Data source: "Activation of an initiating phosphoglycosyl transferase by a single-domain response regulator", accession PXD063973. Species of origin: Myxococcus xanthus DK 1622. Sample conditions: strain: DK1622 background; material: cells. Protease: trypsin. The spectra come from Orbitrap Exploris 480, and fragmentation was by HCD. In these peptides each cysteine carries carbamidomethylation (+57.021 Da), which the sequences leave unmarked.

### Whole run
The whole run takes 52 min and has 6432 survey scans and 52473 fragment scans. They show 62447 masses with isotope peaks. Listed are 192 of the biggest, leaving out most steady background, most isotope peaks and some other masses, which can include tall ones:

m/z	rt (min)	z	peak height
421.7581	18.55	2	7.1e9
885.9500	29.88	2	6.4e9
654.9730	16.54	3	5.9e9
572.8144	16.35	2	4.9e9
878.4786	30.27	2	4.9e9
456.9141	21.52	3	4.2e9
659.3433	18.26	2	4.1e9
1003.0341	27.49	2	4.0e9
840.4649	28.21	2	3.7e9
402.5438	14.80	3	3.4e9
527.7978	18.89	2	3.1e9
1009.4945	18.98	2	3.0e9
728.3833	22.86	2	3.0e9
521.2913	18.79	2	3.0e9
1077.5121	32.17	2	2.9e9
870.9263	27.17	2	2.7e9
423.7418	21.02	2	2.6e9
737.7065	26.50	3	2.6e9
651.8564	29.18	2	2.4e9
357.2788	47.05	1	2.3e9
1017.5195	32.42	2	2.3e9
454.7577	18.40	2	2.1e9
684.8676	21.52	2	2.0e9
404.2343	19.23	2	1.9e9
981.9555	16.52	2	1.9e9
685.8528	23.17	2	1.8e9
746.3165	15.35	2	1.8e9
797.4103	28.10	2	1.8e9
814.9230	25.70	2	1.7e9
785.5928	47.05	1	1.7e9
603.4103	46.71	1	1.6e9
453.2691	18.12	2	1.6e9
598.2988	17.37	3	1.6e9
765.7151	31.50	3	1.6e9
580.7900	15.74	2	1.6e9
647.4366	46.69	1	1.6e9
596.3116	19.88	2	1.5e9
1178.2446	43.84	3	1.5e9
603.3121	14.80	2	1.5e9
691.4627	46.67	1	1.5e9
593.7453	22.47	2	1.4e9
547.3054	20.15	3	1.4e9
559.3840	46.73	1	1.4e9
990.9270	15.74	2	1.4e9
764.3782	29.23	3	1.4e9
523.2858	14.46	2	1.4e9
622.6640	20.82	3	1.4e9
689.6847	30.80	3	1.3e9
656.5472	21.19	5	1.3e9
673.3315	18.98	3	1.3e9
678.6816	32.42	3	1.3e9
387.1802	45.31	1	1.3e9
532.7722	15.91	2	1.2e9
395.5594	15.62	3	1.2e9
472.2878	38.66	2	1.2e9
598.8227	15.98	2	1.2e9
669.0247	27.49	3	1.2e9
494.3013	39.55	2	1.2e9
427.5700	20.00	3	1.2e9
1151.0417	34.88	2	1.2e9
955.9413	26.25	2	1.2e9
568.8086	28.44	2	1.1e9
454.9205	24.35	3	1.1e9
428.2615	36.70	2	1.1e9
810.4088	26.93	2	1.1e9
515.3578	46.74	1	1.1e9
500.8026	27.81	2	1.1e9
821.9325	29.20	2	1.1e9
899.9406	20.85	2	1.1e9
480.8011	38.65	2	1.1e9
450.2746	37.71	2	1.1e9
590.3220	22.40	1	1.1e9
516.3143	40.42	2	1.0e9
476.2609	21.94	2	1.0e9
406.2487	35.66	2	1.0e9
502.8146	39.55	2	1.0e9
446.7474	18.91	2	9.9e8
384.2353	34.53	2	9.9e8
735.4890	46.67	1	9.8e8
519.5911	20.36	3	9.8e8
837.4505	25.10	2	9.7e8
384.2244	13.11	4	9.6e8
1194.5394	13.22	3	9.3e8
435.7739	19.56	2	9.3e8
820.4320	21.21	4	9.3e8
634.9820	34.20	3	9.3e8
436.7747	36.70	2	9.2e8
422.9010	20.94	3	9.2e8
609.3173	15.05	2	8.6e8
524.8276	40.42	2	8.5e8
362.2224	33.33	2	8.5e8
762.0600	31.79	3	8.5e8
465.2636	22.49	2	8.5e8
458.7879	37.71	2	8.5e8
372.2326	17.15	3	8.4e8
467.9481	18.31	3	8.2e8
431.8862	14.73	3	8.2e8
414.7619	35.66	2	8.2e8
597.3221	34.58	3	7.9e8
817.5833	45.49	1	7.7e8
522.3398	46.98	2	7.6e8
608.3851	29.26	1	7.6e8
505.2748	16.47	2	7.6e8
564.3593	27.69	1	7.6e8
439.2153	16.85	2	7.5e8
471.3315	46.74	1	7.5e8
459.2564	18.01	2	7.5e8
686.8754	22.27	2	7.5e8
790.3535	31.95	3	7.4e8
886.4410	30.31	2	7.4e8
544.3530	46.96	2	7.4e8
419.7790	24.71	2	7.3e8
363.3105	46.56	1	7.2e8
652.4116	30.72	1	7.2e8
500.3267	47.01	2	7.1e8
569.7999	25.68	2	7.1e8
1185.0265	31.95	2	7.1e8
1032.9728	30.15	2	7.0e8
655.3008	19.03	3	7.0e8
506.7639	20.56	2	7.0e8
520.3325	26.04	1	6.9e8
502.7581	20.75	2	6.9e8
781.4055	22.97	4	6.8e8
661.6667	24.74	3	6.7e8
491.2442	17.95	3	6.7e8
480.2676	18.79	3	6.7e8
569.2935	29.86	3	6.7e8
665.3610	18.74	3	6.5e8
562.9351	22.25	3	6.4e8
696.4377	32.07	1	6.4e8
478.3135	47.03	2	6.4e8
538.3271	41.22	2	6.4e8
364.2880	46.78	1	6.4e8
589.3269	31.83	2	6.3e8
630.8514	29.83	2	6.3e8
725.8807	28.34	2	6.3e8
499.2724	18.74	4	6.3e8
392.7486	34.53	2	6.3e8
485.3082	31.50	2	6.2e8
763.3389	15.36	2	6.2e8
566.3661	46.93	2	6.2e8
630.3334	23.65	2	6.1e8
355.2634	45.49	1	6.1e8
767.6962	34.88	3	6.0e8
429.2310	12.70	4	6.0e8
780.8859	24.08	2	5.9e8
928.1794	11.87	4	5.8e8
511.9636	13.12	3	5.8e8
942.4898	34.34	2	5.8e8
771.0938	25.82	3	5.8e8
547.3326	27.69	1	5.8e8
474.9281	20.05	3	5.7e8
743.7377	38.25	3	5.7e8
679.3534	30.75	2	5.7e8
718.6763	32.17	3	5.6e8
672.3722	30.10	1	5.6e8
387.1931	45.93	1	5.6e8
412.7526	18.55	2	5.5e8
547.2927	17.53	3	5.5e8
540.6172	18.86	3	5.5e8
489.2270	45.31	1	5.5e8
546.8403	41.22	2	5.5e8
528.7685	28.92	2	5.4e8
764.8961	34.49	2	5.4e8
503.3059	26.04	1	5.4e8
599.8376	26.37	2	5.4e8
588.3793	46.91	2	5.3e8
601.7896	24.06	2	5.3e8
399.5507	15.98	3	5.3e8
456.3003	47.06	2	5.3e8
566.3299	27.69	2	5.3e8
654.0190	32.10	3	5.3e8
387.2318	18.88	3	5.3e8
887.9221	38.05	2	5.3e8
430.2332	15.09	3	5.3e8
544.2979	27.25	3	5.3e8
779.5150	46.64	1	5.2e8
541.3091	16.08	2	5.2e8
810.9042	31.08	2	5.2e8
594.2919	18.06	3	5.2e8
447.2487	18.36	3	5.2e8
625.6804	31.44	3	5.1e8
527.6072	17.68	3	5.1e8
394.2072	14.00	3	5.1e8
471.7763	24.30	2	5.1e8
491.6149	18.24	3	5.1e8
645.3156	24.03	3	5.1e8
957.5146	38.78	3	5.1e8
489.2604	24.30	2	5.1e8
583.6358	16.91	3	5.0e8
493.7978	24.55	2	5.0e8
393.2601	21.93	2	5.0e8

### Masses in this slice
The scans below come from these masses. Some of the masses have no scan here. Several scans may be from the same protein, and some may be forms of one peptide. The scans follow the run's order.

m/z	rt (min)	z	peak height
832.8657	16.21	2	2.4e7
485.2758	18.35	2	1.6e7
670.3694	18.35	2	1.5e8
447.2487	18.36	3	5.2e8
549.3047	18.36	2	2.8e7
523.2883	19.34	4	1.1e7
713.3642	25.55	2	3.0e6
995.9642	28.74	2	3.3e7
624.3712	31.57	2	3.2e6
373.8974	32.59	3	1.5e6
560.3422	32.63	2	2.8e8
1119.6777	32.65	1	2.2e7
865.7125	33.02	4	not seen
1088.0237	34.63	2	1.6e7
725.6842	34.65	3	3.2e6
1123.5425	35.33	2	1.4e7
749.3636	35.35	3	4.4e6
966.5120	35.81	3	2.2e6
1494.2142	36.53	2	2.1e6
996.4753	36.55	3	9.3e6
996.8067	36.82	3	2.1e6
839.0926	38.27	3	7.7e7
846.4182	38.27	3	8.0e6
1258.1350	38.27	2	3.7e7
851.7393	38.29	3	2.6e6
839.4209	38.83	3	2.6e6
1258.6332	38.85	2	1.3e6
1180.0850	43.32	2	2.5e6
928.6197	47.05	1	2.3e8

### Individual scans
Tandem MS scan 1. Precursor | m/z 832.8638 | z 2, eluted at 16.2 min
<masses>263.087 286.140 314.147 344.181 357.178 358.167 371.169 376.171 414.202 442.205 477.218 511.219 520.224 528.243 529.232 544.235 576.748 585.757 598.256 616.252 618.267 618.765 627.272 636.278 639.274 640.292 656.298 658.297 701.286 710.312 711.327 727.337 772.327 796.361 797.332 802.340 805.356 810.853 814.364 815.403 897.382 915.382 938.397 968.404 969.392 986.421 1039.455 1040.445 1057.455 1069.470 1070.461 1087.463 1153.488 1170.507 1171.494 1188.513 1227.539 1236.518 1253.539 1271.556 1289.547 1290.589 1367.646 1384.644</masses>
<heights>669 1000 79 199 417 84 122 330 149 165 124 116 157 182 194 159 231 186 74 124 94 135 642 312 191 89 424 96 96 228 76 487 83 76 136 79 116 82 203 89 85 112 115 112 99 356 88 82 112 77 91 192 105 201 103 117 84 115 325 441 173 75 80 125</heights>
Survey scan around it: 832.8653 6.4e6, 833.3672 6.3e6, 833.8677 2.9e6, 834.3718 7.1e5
Proposed peptide: DVAAGNQASGDTTTLED
Est. probability: 99%
Source protein: Acetyl-coenzyme A synthetase (acsA, Q1D984)
Identified fragments: 263.087 = y2, 376.171 = y3, 477.218 = y4, 938.397 = y9, 286.140 = b3, 357.178 = b4, 414.202 = b5, 528.243 = b6, 656.298 = b7, 727.337 = b8, 814.364 = b9, 986.421 = b11, 1087.463 = b12, 1188.513 = b13, 1289.547 = b14, 511.219 = b6-NH3, 639.274 = b7-NH3, 710.312 = b8-NH3, 796.361 = b9-H2O, 797.332 = b9-NH3, 968.404 = b11-H2O, 969.392 = b11-NH3, 1170.507 = b13-H2O, 1171.494 = b13-NH3, 1271.556 = b14-H2O, 1384.644 = b15-H2O, 314.147 = int(NQA), 344.181 = int(TLE), 371.169 = int(AGNQ)

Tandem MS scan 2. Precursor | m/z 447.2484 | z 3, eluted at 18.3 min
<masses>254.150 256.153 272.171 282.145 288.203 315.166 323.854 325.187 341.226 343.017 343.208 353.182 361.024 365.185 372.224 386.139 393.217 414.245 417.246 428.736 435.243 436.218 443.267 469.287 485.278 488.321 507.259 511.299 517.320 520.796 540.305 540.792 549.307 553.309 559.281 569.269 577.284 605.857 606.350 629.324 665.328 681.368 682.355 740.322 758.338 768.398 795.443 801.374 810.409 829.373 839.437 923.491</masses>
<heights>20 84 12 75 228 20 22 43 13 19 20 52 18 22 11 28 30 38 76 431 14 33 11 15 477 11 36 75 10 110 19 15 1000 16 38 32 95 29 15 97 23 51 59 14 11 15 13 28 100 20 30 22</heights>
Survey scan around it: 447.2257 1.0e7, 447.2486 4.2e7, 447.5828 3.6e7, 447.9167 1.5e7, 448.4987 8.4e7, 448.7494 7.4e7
Proposed peptide: EIGAIARPDEIR
Est. probability: 99%
Source protein: Acetyl-coenzyme A synthetase (acsA, Q1D984)
Identified fragments: 288.203 = y2, 417.246 = y3, 629.324 = y5, 315.166 = y5^2+, 393.217 = y6^2+, 428.736 = y7^2+, 485.278 = y8^2+, 520.796 = y9^2+, 549.307 = y10^2+, 923.491 = b9, 768.398 = y6-NH3, 839.437 = y7-NH3, 540.305 = y10-H2O^2+, 540.792 = y10-NH3^2+, 282.145 = b3-H2O, 353.182 = b4-H2O

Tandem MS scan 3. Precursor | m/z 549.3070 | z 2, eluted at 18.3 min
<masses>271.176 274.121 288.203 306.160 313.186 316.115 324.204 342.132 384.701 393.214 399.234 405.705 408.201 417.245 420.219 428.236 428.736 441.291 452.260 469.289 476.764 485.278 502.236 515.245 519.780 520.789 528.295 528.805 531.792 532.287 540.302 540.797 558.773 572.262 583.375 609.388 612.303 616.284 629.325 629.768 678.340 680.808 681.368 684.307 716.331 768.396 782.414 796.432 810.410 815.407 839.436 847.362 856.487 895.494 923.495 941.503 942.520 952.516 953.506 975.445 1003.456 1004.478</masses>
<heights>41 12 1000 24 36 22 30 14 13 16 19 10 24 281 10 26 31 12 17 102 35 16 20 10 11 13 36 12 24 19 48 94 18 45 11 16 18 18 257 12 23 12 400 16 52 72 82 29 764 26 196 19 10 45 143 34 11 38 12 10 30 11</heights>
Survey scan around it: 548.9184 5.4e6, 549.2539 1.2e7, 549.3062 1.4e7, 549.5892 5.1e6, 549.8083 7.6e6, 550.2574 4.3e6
Against scan 2, this peptide measures about 242.12 Da lighter. The two peak together, so the shorter may have broken off the longer in the ion source. Recurring here: that scan's y2, y3, y5, y6^2+, y7^2+, y8^2+ and y9^2+. Moved by the same mass: that scan's b9 to 681.368 (b7 here).
Proposed peptide: GAIARPDEIR
Est. probability: 99%
Source protein: Acetyl-coenzyme A synthetase (acsA, Q1D984)
Identified fragments: 288.203 = y2, 417.245 = y3, 629.325 = y5, 393.214 = y6^2+, 428.736 = y7^2+, 485.278 = y8^2+, 520.789 = y9^2+, 313.186 = b4, 469.289 = b5, 681.368 = b7, 810.410 = b8, 405.705 = b8^2+, 923.495 = b9, 271.176 = y2-NH3, 399.234 = y3-H2O, 515.245 = y4-NH3, 612.303 = y5-NH3, 306.160 = y5-H2O^2+, 768.396 = y6-NH3, 384.701 = y6-NH3^2+, 839.436 = y7-NH3, 420.219 = y7-NH3^2+, 952.516 = y8-NH3, 476.764 = y8-NH3^2+, 452.260 = b5-NH3, 441.291 = a5, 782.414 = a8, 895.494 = a9, 540.302 = p-H2O^2+, 540.797 = p-NH3^2+, 342.132 = int(PDE)

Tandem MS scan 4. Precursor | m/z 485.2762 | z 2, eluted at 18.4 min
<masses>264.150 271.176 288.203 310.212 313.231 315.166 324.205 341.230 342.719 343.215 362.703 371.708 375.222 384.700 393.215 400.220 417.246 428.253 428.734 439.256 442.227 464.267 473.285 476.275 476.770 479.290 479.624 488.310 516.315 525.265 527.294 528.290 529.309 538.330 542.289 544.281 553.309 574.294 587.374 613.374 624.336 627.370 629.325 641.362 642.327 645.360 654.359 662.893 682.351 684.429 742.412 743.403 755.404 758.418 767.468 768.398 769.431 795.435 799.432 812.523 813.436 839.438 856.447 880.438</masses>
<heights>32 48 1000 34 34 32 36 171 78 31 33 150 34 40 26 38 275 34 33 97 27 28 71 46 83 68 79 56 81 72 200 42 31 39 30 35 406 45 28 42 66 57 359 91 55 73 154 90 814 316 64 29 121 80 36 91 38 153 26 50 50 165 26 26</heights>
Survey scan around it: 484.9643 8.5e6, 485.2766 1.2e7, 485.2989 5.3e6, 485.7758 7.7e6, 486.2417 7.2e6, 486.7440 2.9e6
Against scan 3, the neutral mass is about 128.06 Da lighter. The two peak together, so the shorter may have broken off the longer in the ion source. Shared peaks include scan 3's y2, y3, y5, y6^2+ and y7^2+. Moved by the same mass: that scan's b5 to 341.230 (b3 here), b7 to 553.309 (b5 here), b8 to 682.351 (b6 here), b9 to 795.435 (b7 here).
Proposed peptide: IARPDEIR
Est. probability: 99%
Source protein: Acetyl-coenzyme A synthetase (acsA, Q1D984)
Identified fragments: 288.203 = y2, 417.246 = y3, 629.325 = y5, 315.166 = y5^2+, 393.215 = y6^2+, 428.734 = y7^2+, 341.230 = b3, 553.309 = b5, 682.351 = b6, 795.435 = b7, 271.176 = y2-NH3, 400.220 = y3-NH3, 768.398 = y6-NH3, 384.700 = y6-NH3^2+, 839.438 = y7-NH3, 324.205 = b3-NH3, 313.231 = a3, 654.359 = a6, 476.275 = p-H2O^2+

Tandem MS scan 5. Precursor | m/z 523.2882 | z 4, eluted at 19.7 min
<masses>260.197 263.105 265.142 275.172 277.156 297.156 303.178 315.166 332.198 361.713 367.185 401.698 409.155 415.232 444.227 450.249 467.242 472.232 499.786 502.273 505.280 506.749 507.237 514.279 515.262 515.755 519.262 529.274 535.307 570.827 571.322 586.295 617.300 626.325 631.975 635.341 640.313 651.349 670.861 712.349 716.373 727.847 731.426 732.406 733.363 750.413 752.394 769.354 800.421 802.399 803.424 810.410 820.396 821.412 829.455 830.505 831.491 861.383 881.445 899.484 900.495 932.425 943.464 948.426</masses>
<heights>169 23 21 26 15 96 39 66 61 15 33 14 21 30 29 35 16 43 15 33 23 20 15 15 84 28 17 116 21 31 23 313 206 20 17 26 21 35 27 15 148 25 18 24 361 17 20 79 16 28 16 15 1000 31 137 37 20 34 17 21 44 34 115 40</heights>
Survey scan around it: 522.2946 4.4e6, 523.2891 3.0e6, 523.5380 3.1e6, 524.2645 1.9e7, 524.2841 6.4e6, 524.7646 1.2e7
Proposed peptide: LVAHETVAEAAVVGRPDDLK
Est. probability: 90%
Source protein: Acetyl-coenzyme A synthetase (acsA, Q1D984)
Identified fragments: 260.197 = y2, 800.421 = y7, 899.484 = y8, 450.249 = y8^2+, 499.786 = y9^2+, 535.307 = y10^2+, 570.827 = y11^2+, 635.341 = y12^2+, 670.861 = y13^2+, 514.279 = y15^3+, 651.349 = b6, 750.413 = b7, 472.232 = y4-H2O, 732.406 = b7-H2O, 502.273 = b10-H2O^2+

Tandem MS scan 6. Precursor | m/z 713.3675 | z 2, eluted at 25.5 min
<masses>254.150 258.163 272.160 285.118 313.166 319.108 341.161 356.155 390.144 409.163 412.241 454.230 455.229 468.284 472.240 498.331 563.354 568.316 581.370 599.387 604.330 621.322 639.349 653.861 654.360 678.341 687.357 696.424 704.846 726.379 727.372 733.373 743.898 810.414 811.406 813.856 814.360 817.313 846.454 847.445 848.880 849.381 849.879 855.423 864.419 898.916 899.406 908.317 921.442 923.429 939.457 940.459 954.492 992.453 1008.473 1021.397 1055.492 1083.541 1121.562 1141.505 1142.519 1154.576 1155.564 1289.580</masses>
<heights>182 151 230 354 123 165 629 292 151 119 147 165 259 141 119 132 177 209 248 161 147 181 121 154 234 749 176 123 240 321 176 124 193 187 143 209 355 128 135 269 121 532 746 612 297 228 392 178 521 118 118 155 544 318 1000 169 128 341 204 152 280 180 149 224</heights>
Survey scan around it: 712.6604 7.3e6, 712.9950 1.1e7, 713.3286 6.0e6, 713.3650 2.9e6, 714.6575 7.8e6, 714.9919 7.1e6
Proposed peptide: LGTAEVESALVAHE
Est. probability: 99%
Source protein: Acetyl-coenzyme A synthetase (acsA, Q1D984)
Identified fragments: 285.118 = y2, 356.155 = y3, 455.229 = y4, 568.316 = y5, 639.349 = y6, 726.379 = y7, 855.423 = y8, 954.492 = y9, 1083.541 = y10, 1154.576 = y11, 272.160 = b3, 472.240 = b5, 254.150 = b3-H2O, 454.230 = b5-H2O, 704.846 = p-NH3^2+

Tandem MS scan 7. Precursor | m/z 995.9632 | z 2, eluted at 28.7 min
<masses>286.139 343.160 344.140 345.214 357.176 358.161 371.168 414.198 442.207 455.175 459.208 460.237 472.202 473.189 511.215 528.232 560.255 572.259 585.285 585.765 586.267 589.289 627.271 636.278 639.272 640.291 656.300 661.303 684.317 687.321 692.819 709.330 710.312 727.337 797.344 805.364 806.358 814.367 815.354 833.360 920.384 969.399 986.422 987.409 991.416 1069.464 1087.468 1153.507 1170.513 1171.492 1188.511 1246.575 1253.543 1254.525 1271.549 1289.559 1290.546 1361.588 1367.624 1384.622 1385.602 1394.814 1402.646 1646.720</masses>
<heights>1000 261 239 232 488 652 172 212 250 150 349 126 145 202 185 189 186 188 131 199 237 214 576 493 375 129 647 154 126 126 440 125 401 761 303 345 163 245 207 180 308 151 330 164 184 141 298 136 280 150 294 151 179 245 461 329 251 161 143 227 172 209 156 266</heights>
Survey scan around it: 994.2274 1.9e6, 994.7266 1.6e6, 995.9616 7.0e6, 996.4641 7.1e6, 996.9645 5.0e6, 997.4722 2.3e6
Relative to scan 1, this peptide measures about 326.20 Da heavier. Shared peaks include that scan's b5, b7, b8, b9, b11, b12, b13 and b14. Shifted by that mass: that scan's y2 to 589.289 (y5 here).
Proposed peptide: DVAAGNQASGDTTTLEDLNV
Est. probability: 99%
Source protein: Acetyl-coenzyme A synthetase (acsA, Q1D984)
Identified fragments: 345.214 = y3, 460.237 = y4, 589.289 = y5, 286.139 = b3, 357.176 = b4, 414.198 = b5, 656.300 = b7, 727.337 = b8, 814.367 = b9, 986.422 = b11, 1087.468 = b12, 1188.511 = b13, 1289.559 = b14, 1402.646 = b15, 1646.720 = b17, 572.259 = y5-NH3, 1246.575 = y12-H2O, 511.215 = b6-NH3, 639.272 = b7-NH3, 709.330 = b8-H2O, 710.312 = b8-NH3, 797.344 = b9-NH3, 969.399 = b11-NH3, 1069.464 = b12-H2O, 1171.492 = b13-NH3, 1271.549 = b14-H2O, 1384.622 = b15-H2O, 343.160 = int(DLN), 358.161 = int(LED), 371.168 = int(AGNQ), 459.208 = int(TLED), 472.202 = int(EDLN)

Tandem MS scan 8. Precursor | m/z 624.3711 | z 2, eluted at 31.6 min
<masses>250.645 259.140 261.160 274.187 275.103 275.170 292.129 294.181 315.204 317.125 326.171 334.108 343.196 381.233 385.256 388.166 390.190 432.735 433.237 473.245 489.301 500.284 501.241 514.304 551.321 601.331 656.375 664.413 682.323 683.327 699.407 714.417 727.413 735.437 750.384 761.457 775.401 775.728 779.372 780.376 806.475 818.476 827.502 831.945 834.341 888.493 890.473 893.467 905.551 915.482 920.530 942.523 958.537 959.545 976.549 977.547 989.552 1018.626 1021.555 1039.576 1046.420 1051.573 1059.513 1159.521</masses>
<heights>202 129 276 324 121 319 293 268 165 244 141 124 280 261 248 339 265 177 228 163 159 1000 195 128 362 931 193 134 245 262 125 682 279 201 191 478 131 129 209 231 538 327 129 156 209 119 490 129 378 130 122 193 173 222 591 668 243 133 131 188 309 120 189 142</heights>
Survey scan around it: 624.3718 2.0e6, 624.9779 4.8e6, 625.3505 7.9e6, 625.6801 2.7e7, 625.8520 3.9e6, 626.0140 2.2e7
Proposed peptide: GTALVAFVTLKQ
Est. probability: 85%
Source protein: Acetyl-coenzyme A synthetase (acsA, Q1D984)
Identified fragments: 275.170 = y2, 489.301 = y4, 735.437 = y6, 806.475 = y7, 1018.626 = y9, 343.196 = b4

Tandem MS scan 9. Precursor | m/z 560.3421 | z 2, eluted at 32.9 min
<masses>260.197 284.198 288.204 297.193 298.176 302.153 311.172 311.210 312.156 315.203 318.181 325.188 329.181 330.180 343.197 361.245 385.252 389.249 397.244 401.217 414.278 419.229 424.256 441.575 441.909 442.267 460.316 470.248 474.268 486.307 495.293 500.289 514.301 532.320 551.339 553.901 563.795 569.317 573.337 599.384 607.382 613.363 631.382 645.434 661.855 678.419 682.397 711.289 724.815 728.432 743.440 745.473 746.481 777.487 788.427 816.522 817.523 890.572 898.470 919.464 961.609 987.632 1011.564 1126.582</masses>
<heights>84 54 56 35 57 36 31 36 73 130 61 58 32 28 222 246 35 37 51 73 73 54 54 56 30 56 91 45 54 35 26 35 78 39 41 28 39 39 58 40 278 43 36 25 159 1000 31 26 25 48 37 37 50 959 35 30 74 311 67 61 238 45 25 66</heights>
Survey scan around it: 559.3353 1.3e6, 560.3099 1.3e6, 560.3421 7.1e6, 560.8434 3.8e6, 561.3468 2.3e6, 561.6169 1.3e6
Relative to scan 8, this peptide measures about 128.06 Da lighter. Recurring here: scan 8's b4. Shifted by that mass: that scan's y4 to 361.245 (y3 here), y6 to 607.382 (y5 here), y7 to 678.419 (y6 here), y9 to 890.572 (y8 here).
Proposed peptide: GTALVAFVTLK
Est. probability: 99%
Source protein: Acetyl-coenzyme A synthetase (acsA, Q1D984)
Identified fragments: 260.197 = y2, 361.245 = y3, 460.316 = y4, 607.382 = y5, 678.419 = y6, 777.487 = y7, 389.249 = y7^2+, 890.572 = y8, 961.609 = y9, 343.197 = b4, 442.267 = b5, 325.188 = b4-H2O, 424.256 = b5-H2O, 495.293 = b6-H2O, 315.203 = a4, 551.339 = p-H2O^2+, 284.198 = int(ALV), 318.181 = int(VAF), 419.229 = int(AFVT)

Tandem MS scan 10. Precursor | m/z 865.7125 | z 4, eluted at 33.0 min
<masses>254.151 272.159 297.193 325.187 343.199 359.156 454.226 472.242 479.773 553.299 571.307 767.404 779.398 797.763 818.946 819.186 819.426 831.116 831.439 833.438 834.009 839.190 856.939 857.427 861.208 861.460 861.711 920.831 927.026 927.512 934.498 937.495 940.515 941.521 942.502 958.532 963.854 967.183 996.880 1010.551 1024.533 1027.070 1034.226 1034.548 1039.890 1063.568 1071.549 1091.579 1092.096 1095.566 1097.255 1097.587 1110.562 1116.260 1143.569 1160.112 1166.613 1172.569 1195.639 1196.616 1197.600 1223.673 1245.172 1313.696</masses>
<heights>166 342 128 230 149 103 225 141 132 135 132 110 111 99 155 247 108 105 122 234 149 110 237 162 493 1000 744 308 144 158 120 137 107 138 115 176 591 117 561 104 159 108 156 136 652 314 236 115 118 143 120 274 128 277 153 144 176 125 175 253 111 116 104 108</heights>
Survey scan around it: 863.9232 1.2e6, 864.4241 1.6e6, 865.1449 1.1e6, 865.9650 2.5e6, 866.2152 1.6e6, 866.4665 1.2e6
Proposed peptide: LGTAEVESALVAHETVAEAAVVGRPDDLKGTALVA
Est. probability: 90%
Source protein: Acetyl-coenzyme A synthetase (acsA, Q1D984)
Identified fragments: 927.026 = y19^2+, 1027.070 = y21^2+, 1091.579 = y22^2+, 1160.112 = y23^2+, 1195.639 = y24^2+, 1245.172 = y25^2+, 920.831 = y28^3+, 963.854 = y29^3+, 996.880 = y30^3+, 1039.890 = y31^3+, 1063.568 = y32^3+, 1097.255 = y33^3+, 1116.260 = y34^3+, 272.159 = b3, 343.199 = b4, 472.242 = b5, 571.307 = b6, 934.498 = b28^3+, 254.151 = b3-H2O, 325.187 = b4-H2O, 454.226 = b5-H2O, 553.299 = b6-H2O, 861.208 = p-H2O^4+, 861.460 = p-NH3^4+, 359.156 = int(GTAE), 861.711 = p-NH3^4+ isotope, 1097.587 = y33^3+ isotope

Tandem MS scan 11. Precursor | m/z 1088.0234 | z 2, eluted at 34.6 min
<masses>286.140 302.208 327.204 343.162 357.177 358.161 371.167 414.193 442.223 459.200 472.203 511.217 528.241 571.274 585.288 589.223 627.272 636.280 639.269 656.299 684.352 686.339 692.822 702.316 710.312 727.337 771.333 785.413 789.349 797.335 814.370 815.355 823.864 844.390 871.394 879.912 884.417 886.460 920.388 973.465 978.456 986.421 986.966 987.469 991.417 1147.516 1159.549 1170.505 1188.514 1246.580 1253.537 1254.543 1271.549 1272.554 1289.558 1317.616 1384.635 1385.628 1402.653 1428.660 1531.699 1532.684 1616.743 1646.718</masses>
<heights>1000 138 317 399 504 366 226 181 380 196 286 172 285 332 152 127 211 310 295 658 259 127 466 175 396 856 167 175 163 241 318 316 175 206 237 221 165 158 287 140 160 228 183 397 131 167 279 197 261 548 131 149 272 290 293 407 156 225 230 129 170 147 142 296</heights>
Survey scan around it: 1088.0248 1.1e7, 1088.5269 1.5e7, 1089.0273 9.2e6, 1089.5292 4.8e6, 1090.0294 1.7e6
Against scan 7, this peptide measures about 184.12 Da heavier. Shared peaks include scan 7's b7, b8, b9, b11, b13, b14, b15 and b17.
Proposed peptide: DVAAGNQASGDTTTLEDLNVLA
Est. probability: 99%
Source protein: Acetyl-coenzyme A synthetase (acsA, Q1D984)
Identified fragments: 302.208 = y3, 286.140 = b3, 357.177 = b4, 414.193 = b5, 528.241 = b6, 656.299 = b7, 727.337 = b8, 814.370 = b9, 871.394 = b10, 986.421 = b11, 1188.514 = b13, 1289.558 = b14, 1402.653 = b15, 1531.699 = b16, 1646.718 = b17, 511.217 = b6-NH3, 639.269 = b7-NH3, 710.312 = b8-NH3, 797.335 = b9-NH3, 1170.505 = b13-H2O, 1271.549 = b14-H2O, 1384.635 = b15-H2O, 1385.628 = b15-NH3, 327.204 = int(LNV), 343.162 = int(DLN), 358.161 = int(LED), 371.167 = int(AGNQ), 472.203 = int(EDLN), 1272.554 = b14-H2O isotope

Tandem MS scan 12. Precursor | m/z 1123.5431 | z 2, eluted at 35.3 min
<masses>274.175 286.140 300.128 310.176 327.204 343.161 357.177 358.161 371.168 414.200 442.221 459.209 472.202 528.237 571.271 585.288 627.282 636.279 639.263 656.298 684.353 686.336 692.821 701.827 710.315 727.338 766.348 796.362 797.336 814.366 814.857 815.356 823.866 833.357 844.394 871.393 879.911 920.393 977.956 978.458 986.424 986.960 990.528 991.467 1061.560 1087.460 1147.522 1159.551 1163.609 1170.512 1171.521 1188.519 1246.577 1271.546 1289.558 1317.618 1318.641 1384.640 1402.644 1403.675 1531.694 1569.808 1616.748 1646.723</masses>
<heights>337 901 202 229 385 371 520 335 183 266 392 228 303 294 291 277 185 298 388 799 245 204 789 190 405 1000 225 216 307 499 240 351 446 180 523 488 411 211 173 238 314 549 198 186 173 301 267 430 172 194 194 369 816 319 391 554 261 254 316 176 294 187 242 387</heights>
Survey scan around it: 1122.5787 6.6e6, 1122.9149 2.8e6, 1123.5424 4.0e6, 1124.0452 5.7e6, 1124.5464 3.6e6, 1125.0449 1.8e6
Relative to scan 11, the neutral mass is about 71.04 Da heavier. Recurring here: that scan's b9, b10, b11, b13, b14, b15, b16 and b17.
Proposed peptide: DVAAGNQASGDTTTLEDLNVLAA
Est. probability: 99%
Source protein: Acetyl-coenzyme A synthetase (acsA, Q1D984)
Identified fragments: 274.175 = y3, 286.140 = b3, 357.177 = b4, 414.200 = b5, 528.237 = b6, 656.298 = b7, 727.338 = b8, 814.366 = b9, 871.393 = b10, 986.424 = b11, 1087.460 = b12, 1188.519 = b13, 1289.558 = b14, 1402.644 = b15, 1531.694 = b16, 1646.723 = b17, 639.263 = b7-NH3, 710.315 = b8-NH3, 796.362 = b9-H2O, 797.336 = b9-NH3, 1170.512 = b13-H2O, 1271.546 = b14-H2O, 1384.640 = b15-H2O, 300.128 = int(GNQ), 327.204 = int(LNV), 343.161 = int(DLN), 358.161 = int(LED), 371.168 = int(AGNQ), 459.209 = int(TLED), 472.202 = int(EDLN), 1171.521 = b13-H2O isotope

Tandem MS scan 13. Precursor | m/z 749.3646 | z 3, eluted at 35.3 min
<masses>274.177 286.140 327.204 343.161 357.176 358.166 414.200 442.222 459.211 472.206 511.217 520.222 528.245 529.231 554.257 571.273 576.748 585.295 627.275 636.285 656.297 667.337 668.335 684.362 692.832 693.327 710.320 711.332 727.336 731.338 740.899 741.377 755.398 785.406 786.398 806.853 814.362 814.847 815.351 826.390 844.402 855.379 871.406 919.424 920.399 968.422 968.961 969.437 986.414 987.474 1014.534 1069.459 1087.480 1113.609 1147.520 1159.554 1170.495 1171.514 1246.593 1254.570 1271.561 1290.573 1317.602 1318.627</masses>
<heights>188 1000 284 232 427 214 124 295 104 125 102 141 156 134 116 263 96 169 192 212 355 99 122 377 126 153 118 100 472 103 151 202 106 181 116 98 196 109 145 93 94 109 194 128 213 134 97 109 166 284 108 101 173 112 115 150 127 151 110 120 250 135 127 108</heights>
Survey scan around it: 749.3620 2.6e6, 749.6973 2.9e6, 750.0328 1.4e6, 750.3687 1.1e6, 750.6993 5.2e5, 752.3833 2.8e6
The same neutral mass as scan 12, in a different charge state and at about the same time. The peaks in common include that scan's b6, b7, b8, b9, b10, b11, b12 and y3.
Proposed peptide: DVAAGNQASGDTTTLEDLNVLAA
Est. probability: 99%
Source protein: Acetyl-coenzyme A synthetase (acsA, Q1D984)
Identified fragments: 274.177 = y3, 286.140 = b3, 357.176 = b4, 414.200 = b5, 528.245 = b6, 656.297 = b7, 727.336 = b8, 814.362 = b9, 871.406 = b10, 986.414 = b11, 1087.480 = b12, 511.217 = b6-NH3, 710.320 = b8-NH3, 968.422 = b11-H2O, 1069.459 = b12-H2O, 1170.495 = b13-H2O, 1271.561 = b14-H2O, 327.204 = int(LNV), 343.161 = int(DLN), 459.211 = int(TLED), 472.206 = int(EDLN)

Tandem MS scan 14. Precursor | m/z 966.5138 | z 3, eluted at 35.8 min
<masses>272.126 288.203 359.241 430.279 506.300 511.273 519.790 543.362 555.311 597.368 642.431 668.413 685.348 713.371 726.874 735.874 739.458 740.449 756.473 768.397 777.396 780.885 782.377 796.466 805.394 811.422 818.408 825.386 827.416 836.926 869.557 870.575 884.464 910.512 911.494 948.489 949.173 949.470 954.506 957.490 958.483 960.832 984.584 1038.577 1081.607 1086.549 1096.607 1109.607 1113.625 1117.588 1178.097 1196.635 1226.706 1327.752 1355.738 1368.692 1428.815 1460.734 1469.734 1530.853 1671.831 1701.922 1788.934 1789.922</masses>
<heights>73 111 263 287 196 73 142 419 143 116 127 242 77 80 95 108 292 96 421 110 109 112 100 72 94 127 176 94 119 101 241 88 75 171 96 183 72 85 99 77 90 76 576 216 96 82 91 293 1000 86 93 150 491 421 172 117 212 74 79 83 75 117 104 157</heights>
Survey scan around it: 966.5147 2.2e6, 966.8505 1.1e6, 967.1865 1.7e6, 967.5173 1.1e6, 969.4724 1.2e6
Proposed peptide: LLRDVAAGNQASGDTTTLEDLNVLAALR
Est. probability: 99%
Source protein: Acetyl-coenzyme A synthetase (acsA, Q1D984)
Identified fragments: 288.203 = y2, 359.241 = y3, 430.279 = y4, 543.362 = y5, 642.431 = y6, 756.473 = y7, 869.557 = y8, 984.584 = y9, 1113.625 = y10, 1226.706 = y11, 1327.752 = y12, 1428.815 = y13, 1701.922 = y16, 1788.934 = y17, 597.368 = b5, 668.413 = b6, 739.458 = b7, 796.466 = b8, 910.512 = b9, 1038.577 = b10, 519.790 = b10^2+, 1109.607 = b11, 555.311 = b11^2+, 1196.635 = b12, 1368.692 = b14, 1469.734 = b15, 1671.831 = b17, 957.490 = b19^2+, 1178.097 = b23^2+, 1096.607 = y10-NH3, 511.273 = b10-NH3^2+, 827.416 = b17-H2O^2+, 948.489 = b19-H2O^2+, 1081.607 = a11, 960.832 = p-NH3^3+

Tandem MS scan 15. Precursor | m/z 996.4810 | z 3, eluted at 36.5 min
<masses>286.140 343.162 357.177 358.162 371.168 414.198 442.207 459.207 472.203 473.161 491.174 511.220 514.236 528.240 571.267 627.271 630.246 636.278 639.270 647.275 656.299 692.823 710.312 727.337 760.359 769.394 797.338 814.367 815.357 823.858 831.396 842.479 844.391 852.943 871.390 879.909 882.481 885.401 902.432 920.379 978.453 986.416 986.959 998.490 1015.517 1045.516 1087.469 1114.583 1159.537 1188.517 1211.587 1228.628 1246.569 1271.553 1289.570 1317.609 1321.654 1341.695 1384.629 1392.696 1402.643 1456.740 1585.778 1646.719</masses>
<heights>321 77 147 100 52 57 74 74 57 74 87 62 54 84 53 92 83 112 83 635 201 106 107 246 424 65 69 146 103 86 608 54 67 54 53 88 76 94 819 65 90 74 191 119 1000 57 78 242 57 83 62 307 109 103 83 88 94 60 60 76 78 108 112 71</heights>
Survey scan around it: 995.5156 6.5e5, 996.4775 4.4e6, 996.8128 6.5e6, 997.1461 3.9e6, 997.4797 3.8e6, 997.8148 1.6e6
Relative to scan 13, this peptide measures about 741.35 Da heavier. Recurring here: that scan's b5, b6, b7, b8, b9, b10, b11 and b12. Shifted by that mass: scan 13's y3 to 1015.517 (y9 here).
Proposed peptide: DVAAGNQASGDTTTLEDLNVLAALRQNDD
Est. probability: 99%
Source protein: Acetyl-coenzyme A synthetase (acsA, Q1D984)
Identified fragments: 491.174 = y4, 647.275 = y5, 760.359 = y6, 831.396 = y7, 902.432 = y8, 1015.517 = y9, 1114.583 = y10, 1228.628 = y11, 1456.740 = y13, 1585.778 = y14, 286.140 = b3, 357.177 = b4, 414.198 = b5, 528.240 = b6, 656.299 = b7, 727.337 = b8, 814.367 = b9, 871.390 = b10, 986.416 = b11, 1087.469 = b12, 1188.517 = b13, 1289.570 = b14, 1402.643 = b15, 1646.719 = b17, 473.161 = y4-H2O, 630.246 = y5-NH3, 885.401 = y8-NH3, 998.490 = y9-NH3, 511.220 = b6-NH3, 639.270 = b7-NH3, 710.312 = b8-NH3, 797.338 = b9-NH3, 1271.553 = b14-H2O, 1384.629 = b15-H2O, 343.162 = int(DLN), 358.162 = int(LED), 371.168 = int(AGNQ), 459.207 = int(TLED), 472.203 = int(EDLN), 514.236 = int(RQND)

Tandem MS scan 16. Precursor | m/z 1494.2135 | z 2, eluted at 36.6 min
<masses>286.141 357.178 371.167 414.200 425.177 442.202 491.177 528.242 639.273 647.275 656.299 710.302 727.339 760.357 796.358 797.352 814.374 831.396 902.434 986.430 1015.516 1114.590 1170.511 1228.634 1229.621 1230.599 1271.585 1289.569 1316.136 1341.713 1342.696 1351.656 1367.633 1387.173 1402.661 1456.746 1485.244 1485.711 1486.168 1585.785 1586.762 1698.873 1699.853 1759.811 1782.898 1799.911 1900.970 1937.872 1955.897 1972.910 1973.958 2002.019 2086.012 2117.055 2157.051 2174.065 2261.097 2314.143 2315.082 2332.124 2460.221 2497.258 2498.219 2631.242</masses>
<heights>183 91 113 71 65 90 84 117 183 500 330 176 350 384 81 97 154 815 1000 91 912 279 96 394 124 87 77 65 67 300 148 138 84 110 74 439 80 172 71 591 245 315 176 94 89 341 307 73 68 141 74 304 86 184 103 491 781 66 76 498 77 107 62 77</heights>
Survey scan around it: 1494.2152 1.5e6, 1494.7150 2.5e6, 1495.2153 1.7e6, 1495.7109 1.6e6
The same neutral mass as scan 15, in a different charge state and at about the same time. Recurring here: that scan's y6, y7, y8, y9, y10, y11, y13 and y14.
Proposed peptide: DVAAGNQASGDTTTLEDLNVLAALRQNDD
Est. probability: 99%
Source protein: Acetyl-coenzyme A synthetase (acsA, Q1D984)
Identified fragments: 491.177 = y4, 647.275 = y5, 760.357 = y6, 831.396 = y7, 902.434 = y8, 1015.516 = y9, 1114.590 = y10, 1228.634 = y11, 1341.713 = y12, 1456.746 = y13, 1585.785 = y14, 1698.873 = y15, 1799.911 = y16, 1900.970 = y17, 2002.019 = y18, 2117.055 = y19, 2174.065 = y20, 2261.097 = y21, 2332.124 = y22, 2460.221 = y23, 1230.599 = y23^2+, 2631.242 = y25, 1316.136 = y25^2+, 1351.656 = y26^2+, 1387.173 = y27^2+, 286.141 = b3, 357.178 = b4, 414.200 = b5, 528.242 = b6, 656.299 = b7, 727.339 = b8, 814.374 = b9, 986.430 = b11, 1289.569 = b14, 1402.661 = b15, 1759.811 = b18, 1972.910 = b20, 2086.012 = b21, 2157.051 = b22, 2497.258 = b25, 1782.898 = y16-NH3, 2314.143 = y22-H2O, 2315.082 = y22-NH3, 639.273 = b7-NH3, 710.302 = b8-NH3, 796.358 = b9-H2O, 797.352 = b9-NH3, 1170.511 = b13-H2O, 1955.897 = b20-NH3, 1485.711 = p-NH3^2+, 371.167 = int(AGNQ)

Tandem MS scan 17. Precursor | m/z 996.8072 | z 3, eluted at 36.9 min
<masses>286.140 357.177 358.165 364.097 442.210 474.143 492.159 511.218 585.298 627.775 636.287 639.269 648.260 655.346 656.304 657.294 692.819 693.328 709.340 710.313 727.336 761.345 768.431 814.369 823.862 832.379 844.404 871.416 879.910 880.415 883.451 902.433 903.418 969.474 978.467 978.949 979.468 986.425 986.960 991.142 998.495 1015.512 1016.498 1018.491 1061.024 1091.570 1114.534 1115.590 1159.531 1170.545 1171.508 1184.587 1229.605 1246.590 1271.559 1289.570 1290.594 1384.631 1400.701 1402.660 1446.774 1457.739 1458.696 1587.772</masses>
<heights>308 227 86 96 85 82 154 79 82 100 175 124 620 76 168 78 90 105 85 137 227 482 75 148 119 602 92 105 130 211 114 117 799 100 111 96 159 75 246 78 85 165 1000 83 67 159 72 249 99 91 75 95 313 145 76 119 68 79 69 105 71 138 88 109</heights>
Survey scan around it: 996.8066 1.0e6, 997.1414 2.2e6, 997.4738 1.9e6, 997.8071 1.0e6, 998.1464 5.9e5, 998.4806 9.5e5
Relative to scan 15, the neutral mass is about 0.98 Da heavier. Shared peaks include that scan's b3, b4, b7, b8, b9, b11, b14 and b15. Moved by the same mass: that scan's y4 to 492.159, y5 to 648.260, y6 to 761.345, y7 to 832.379, y8 to 903.418.
Proposed peptide: DVAAGNQASGDTTTLEDLNVLAALRQN[Deamidated]DD
Est. probability: 90%
Source protein: Acetyl-coenzyme A synthetase (acsA, Q1D984)
Identified fragments: 364.097 = y3, 492.159 = y4, 648.260 = y5, 761.345 = y6, 832.379 = y7, 903.418 = y8, 1016.498 = y9, 1115.590 = y10, 1229.605 = y11, 1457.739 = y13, 286.140 = b3, 357.177 = b4, 656.304 = b7, 727.336 = b8, 814.369 = b9, 986.425 = b11, 1289.570 = b14, 1402.660 = b15, 474.143 = y4-H2O, 998.495 = y9-H2O, 511.218 = b6-NH3, 639.269 = b7-NH3, 709.340 = b8-H2O, 710.313 = b8-NH3, 1171.508 = b13-NH3, 1271.559 = b14-H2O, 1384.631 = b15-H2O, 991.142 = p-NH3^3+

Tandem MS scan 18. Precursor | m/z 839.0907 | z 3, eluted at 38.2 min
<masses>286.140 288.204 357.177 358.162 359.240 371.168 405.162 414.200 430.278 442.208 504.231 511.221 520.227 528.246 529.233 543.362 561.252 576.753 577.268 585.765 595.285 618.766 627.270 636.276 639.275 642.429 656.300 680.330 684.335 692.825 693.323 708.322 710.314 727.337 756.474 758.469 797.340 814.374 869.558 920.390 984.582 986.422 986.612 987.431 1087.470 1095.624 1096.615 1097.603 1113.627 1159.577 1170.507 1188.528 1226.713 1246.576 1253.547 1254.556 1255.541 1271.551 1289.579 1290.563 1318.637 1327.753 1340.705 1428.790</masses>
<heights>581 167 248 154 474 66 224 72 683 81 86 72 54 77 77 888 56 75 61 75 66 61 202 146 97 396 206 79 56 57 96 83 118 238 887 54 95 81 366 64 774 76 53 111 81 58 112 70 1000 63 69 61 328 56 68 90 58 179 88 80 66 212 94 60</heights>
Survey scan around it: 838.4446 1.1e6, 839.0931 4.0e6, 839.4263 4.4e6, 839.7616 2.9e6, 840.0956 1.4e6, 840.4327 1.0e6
Relative to scan 13, the neutral mass is about 269.18 Da heavier. The peaks in common include that scan's b4, b5, b6, b7, b8, b9, b11 and b12. Shifted by that mass: that scan's y3 to 543.362 (y5 here).
Proposed peptide: DVAAGNQASGDTTTLEDLNVLAALR
Est. probability: 99%
Source protein: Acetyl-coenzyme A synthetase (acsA, Q1D984)
Identified fragments: 288.204 = y2, 359.240 = y3, 430.278 = y4, 543.362 = y5, 642.429 = y6, 756.474 = y7, 869.558 = y8, 984.582 = y9, 1113.627 = y10, 1226.713 = y11, 1327.753 = y12, 1428.790 = y13, 286.140 = b3, 357.177 = b4, 414.200 = b5, 528.246 = b6, 656.300 = b7, 727.337 = b8, 814.374 = b9, 986.422 = b11, 1087.470 = b12, 1188.528 = b13, 1289.579 = b14, 1095.624 = y10-H2O, 1096.615 = y10-NH3, 511.221 = b6-NH3, 639.275 = b7-NH3, 710.314 = b8-NH3, 797.340 = b9-NH3, 1170.507 = b13-H2O, 1271.551 = b14-H2O, 358.162 = int(LED), 371.168 = int(AGNQ)

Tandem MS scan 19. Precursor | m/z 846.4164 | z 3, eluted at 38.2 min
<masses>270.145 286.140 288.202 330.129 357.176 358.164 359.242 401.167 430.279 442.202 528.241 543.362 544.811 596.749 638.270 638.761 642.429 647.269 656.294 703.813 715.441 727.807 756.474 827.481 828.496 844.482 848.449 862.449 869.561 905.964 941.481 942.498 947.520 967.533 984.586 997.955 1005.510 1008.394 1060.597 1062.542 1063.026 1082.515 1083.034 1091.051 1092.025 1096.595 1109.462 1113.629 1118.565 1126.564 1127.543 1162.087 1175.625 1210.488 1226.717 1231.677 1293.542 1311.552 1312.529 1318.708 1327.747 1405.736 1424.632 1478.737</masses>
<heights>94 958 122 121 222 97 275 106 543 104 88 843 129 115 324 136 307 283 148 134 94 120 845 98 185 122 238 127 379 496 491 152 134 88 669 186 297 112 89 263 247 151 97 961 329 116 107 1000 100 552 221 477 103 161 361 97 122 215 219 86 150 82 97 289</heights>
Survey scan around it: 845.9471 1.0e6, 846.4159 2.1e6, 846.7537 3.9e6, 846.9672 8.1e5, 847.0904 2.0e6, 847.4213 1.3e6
Against scan 18, this peptide measures about 21.98 Da heavier. Shared peaks include scan 18's y5, y6, y7, y8, y9, y10, y11 and y12. Shifted by that mass: scan 18's b11 to 1008.394, b12 to 1109.462, b13 to 1210.488, b14 to 1311.552.
Proposed peptide: DVAAGNQASGDTTTLEDLNVLAALR plus a sodium ion in place of a proton (+21.982 Da), site not determined
Est. probability: 90%
Source protein: Acetyl-coenzyme A synthetase (acsA, Q1D984)
Identified fragments: 288.202 = y2, 359.242 = y3, 430.279 = y4, 543.362 = y5, 642.429 = y6, 756.474 = y7, 869.561 = y8, 984.586 = y9, 1113.629 = y10, 1226.717 = y11, 1327.747 = y12, 862.449 = y16^2+, 905.964 = y17^2+, 941.481 = y18^2+, 1005.510 = y19^2+, 1062.542 = y20^2+, 1091.051 = y21^2+, 1126.564 = y22^2+, 1162.087 = y23^2+, 286.140 = b3, 357.176 = b4, 528.241 = b6, 656.294 = b7, 1008.394 = b11, 1109.462 = b12, 1210.488 = b13, 1311.552 = b14, 1424.632 = b15, 1096.595 = y10-NH3, 1082.515 = y21-NH3^2+, 1293.542 = b14-H2O, 358.164 = int(LED)

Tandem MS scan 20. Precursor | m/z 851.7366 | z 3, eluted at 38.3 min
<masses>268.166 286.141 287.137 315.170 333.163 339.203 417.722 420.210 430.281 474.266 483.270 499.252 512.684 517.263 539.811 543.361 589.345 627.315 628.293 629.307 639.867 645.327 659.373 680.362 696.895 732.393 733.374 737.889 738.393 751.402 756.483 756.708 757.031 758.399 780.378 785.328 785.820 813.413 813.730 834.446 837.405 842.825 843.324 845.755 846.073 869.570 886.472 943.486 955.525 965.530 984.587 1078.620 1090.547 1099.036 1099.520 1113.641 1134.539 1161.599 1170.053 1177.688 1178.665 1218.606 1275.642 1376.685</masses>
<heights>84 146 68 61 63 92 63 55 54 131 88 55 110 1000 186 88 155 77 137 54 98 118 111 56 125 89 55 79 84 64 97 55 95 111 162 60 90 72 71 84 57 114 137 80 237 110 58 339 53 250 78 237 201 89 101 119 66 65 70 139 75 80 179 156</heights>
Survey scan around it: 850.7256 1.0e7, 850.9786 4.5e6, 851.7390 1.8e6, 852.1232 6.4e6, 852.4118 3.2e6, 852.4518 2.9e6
Proposed peptide: DVAAGNQASGDTTTLEDLNVLAALR + a calcium ion in place of two protons (+37.947 Da) (site open)
Est. probability: 40%
Source protein: Acetyl-coenzyme A synthetase (acsA, Q1D984), if the peptide is right
Identified fragments: 430.281 = y4, 543.361 = y5, 756.483 = y7, 869.570 = y8, 984.587 = y9, 1113.641 = y10, 1099.036 = y21^2+, 1134.539 = y22^2+, 756.708 = y22^3+, 1170.053 = y23^2+, 780.378 = y23^3+, 286.141 = b3, 845.755 = p-H2O^3+, 846.073 = p-NH3^3+

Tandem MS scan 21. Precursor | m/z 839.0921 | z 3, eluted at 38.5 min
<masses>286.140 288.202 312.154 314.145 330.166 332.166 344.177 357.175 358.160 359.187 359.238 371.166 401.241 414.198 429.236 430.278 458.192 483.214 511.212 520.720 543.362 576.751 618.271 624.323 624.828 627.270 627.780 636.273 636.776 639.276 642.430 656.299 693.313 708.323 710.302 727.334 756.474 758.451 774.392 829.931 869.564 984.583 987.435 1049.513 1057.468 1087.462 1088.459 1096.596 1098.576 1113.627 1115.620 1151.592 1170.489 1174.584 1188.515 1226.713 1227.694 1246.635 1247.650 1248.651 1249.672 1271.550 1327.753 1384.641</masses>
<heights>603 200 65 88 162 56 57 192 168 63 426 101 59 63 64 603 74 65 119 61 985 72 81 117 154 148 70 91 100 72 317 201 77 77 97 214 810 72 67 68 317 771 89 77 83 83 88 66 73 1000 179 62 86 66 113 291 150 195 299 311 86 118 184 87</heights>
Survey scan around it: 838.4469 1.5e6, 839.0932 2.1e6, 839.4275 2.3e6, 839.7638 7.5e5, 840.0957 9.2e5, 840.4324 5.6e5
The same precursor as scan 18 and at about the same time. Recurring here: scan 18's y5, y6, y7, y8, y9, y10, y11 and y12.
Proposed peptide: DVAAGNQASGDTTTLEDLNVLAALR
Est. probability: 99%
Source protein: Acetyl-coenzyme A synthetase (acsA, Q1D984)
Identified fragments: 288.202 = y2, 359.238 = y3, 430.278 = y4, 543.362 = y5, 642.430 = y6, 756.474 = y7, 869.564 = y8, 984.583 = y9, 1113.627 = y10, 1226.713 = y11, 1327.753 = y12, 286.140 = b3, 357.175 = b4, 414.198 = b5, 656.299 = b7, 727.334 = b8, 1087.462 = b12, 1188.515 = b13, 1096.596 = y10-NH3, 511.212 = b6-NH3, 639.276 = b7-NH3, 710.302 = b8-NH3, 1170.489 = b13-H2O, 1271.550 = b14-H2O, 1384.641 = b15-H2O, 314.145 = int(NQA), 358.160 = int(LED), 371.166 = int(AGNQ), 1088.459 = b12 isotope

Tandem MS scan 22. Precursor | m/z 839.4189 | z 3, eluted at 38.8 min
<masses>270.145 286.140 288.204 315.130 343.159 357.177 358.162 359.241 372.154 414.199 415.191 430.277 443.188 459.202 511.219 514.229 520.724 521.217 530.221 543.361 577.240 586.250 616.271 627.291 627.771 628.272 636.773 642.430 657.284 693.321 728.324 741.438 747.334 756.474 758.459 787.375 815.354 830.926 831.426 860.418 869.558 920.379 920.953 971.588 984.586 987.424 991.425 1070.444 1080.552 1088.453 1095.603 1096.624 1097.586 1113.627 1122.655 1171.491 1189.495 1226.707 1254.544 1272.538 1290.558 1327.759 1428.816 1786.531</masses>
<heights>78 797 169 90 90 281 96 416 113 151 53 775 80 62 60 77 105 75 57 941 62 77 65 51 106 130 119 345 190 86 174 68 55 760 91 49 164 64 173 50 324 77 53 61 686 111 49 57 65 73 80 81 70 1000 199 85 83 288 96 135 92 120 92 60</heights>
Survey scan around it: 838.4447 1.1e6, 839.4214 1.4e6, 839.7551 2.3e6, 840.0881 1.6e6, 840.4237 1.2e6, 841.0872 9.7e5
Compared with scan 21, this peptide measures about 0.98 Da heavier. The peaks in common include scan 21's y5, y6, y7, y8, y9, y10, y11 and y12. Moved by the same mass: that scan's b7 to 657.284, b8 to 728.324, b12 to 1088.453, b13 to 1189.495.
Proposed peptide: DVAAGN[Deamidated]QASGDTTTLEDLNVLAALR
Est. probability: 90%
Other contenders: DVAAGNQ[Deamidated]ASGDTTTLEDLNVLAALR, probability 10%
Too few site-determining ions to place the modification firmly.
Source protein: Acetyl-coenzyme A synthetase (acsA, Q1D984)
Identified fragments under the best match: 288.204 = y2, 359.241 = y3, 430.277 = y4, 543.361 = y5, 642.430 = y6, 756.474 = y7, 869.558 = y8, 984.586 = y9, 1113.627 = y10, 1226.707 = y11, 1327.759 = y12, 1428.816 = y13, 1080.552 = y21^2+, 286.140 = b3, 357.177 = b4, 414.199 = b5, 657.284 = b7, 728.324 = b8, 815.354 = b9, 1088.453 = b12, 1189.495 = b13, 1290.558 = b14, 511.219 = b6-H2O, 1070.444 = b12-H2O, 1171.491 = b13-H2O, 1272.538 = b14-H2O, 315.130 = int(N[Deamidated]QA), 343.159 = int(DLN), 358.162 = int(LED), 372.154 = int(AGN[Deamidated]Q)

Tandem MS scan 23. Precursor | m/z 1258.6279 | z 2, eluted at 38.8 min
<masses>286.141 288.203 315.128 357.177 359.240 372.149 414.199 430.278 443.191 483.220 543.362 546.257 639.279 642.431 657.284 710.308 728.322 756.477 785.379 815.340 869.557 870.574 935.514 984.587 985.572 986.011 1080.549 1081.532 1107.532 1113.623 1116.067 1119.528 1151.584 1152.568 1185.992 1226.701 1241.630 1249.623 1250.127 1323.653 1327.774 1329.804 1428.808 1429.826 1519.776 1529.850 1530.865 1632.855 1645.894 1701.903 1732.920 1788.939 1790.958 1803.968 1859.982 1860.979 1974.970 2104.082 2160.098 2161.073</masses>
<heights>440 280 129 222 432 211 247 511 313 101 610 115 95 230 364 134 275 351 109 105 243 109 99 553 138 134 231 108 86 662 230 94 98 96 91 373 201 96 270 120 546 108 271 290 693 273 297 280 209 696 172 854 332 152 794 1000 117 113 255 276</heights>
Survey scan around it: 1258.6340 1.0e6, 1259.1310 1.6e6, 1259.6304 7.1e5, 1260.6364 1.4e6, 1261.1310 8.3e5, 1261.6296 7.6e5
Same neutral mass as scan 22, at another charge and at about the same time. The peaks in common include that scan's y7, y8, y9, y10, y11, y12, y13 and y21^2+.
Proposed peptide: DVAAGN[Deamidated]QASGDTTTLEDLNVLAALR
Est. probability: 80%
Other contenders: DVAAGNQ[Deamidated]ASGDTTTLEDLNVLAALR, probability 20%
Too few site-determining ions to place the modification firmly.
Source protein: Acetyl-coenzyme A synthetase (acsA, Q1D984)
Identified fragments under the best match: 288.203 = y2, 359.240 = y3, 430.278 = y4, 543.362 = y5, 642.431 = y6, 756.477 = y7, 869.557 = y8, 984.587 = y9, 1113.623 = y10, 1226.701 = y11, 1327.774 = y12, 1428.808 = y13, 1529.850 = y14, 1701.903 = y16, 1788.939 = y17, 1859.982 = y18, 2160.098 = y21, 1080.549 = y21^2+, 1116.067 = y22^2+, 1151.584 = y23^2+, 286.141 = b3, 357.177 = b4, 414.199 = b5, 657.284 = b7, 728.322 = b8, 986.011 = y19-NH3^2+, 639.279 = b7-H2O, 710.308 = b8-H2O, 1249.623 = p-H2O^2+, 1250.127 = p-NH3^2+, 315.128 = int(N[Deamidated]QA), 372.149 = int(AGN[Deamidated]Q), 1530.865 = y14 isotope, 1860.979 = y18 isotope

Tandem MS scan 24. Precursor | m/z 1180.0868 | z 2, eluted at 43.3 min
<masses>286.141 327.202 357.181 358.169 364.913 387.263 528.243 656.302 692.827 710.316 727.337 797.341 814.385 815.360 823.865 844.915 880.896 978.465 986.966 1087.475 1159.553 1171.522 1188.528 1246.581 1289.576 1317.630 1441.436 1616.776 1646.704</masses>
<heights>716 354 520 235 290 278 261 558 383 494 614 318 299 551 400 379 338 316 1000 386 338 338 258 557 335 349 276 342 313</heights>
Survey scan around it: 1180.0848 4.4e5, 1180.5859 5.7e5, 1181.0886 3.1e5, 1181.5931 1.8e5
Against scan 13, the neutral mass is about 113.09 Da heavier. Recurring here: that scan's b3, b4, b6, b7, b8 and b12. Shifted by that mass: that scan's y3 to 387.263 (y4 here).
Proposed peptide: DVAAGNQASGDTTTLEDLNVLAAL
Est. probability: 90%
Source protein: Acetyl-coenzyme A synthetase (acsA, Q1D984)
Identified fragments: 387.263 = y4, 286.141 = b3, 357.181 = b4, 528.243 = b6, 656.302 = b7, 727.337 = b8, 814.385 = b9, 1087.475 = b12, 1188.528 = b13, 1289.576 = b14, 1646.704 = b17, 710.316 = b8-NH3, 797.341 = b9-NH3

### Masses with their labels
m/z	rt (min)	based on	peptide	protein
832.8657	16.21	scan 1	DVAAGNQASGDTTTLED	acsA
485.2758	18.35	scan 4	IARPDEIR	acsA
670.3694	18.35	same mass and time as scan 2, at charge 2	EIGAIARPDEIR	acsA
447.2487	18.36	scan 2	EIGAIARPDEIR	acsA
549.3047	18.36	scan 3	GAIARPDEIR	acsA
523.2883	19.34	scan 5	LVAHETVAEAAVVGRPDDLK	acsA
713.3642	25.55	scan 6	LGTAEVESALVAHE	acsA
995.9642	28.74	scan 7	DVAAGNQASGDTTTLEDLNV	acsA
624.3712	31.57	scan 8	GTALVAFVTLKQ	acsA
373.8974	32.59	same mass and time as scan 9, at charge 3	GTALVAFVTLK	acsA
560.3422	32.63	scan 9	GTALVAFVTLK	acsA
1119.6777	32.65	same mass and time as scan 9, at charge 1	GTALVAFVTLK	acsA
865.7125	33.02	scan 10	LGTAEVESALVAHETVAEAAVVGRPDDLKGTALVA	acsA
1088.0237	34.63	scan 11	DVAAGNQASGDTTTLEDLNVLA	acsA
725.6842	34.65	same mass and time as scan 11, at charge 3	DVAAGNQASGDTTTLEDLNVLA	acsA
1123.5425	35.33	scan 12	DVAAGNQASGDTTTLEDLNVLAA	acsA
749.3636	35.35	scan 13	DVAAGNQASGDTTTLEDLNVLAA	acsA
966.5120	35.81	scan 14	LLRDVAAGNQASGDTTTLEDLNVLAALR	acsA
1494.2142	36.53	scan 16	DVAAGNQASGDTTTLEDLNVLAALRQNDD	acsA
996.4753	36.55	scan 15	DVAAGNQASGDTTTLEDLNVLAALRQNDD	acsA
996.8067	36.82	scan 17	DVAAGNQASGDTTTLEDLNVLAALRQN[Deamidated]DD	acsA
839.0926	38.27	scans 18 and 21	DVAAGNQASGDTTTLEDLNVLAALR	acsA
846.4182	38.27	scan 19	DVAAGNQASGDTTTLEDLNVLAALR + a sodium ion in place of a proton (+21.982 Da) (site open)	acsA
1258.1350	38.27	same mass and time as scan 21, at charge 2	DVAAGNQASGDTTTLEDLNVLAALR	acsA
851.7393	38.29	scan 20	DVAAGNQASGDTTTLEDLNVLAALR + a calcium ion in place of two protons (+37.947 Da) (site open) (only a guess)	acsA, if the peptide is right
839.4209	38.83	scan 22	DVAAGN[Deamidated]QASGDTTTLEDLNVLAALR (site uncertain)	acsA
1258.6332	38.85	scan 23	DVAAGN[Deamidated]QASGDTTTLEDLNVLAALR (site uncertain)	acsA
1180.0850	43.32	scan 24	DVAAGNQASGDTTTLEDLNVLAAL	acsA
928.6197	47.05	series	probably an ethoxylated polymer, in a series with steps of C2H4O	-

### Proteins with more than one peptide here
- Scans 1, 2, 3, 4, 5, 6, 7, 8, 9, 10, 11, 12, 13, 14, 15, 16, 17, 18, 19, 21, 22, 23 and 24: 16 peptides of Acetyl-coenzyme A synthetase (acsA, Q1D984). These scans cover residues 540-580, 599-610 and 627-658 of its 658 residues. Scan 20 may belong here too.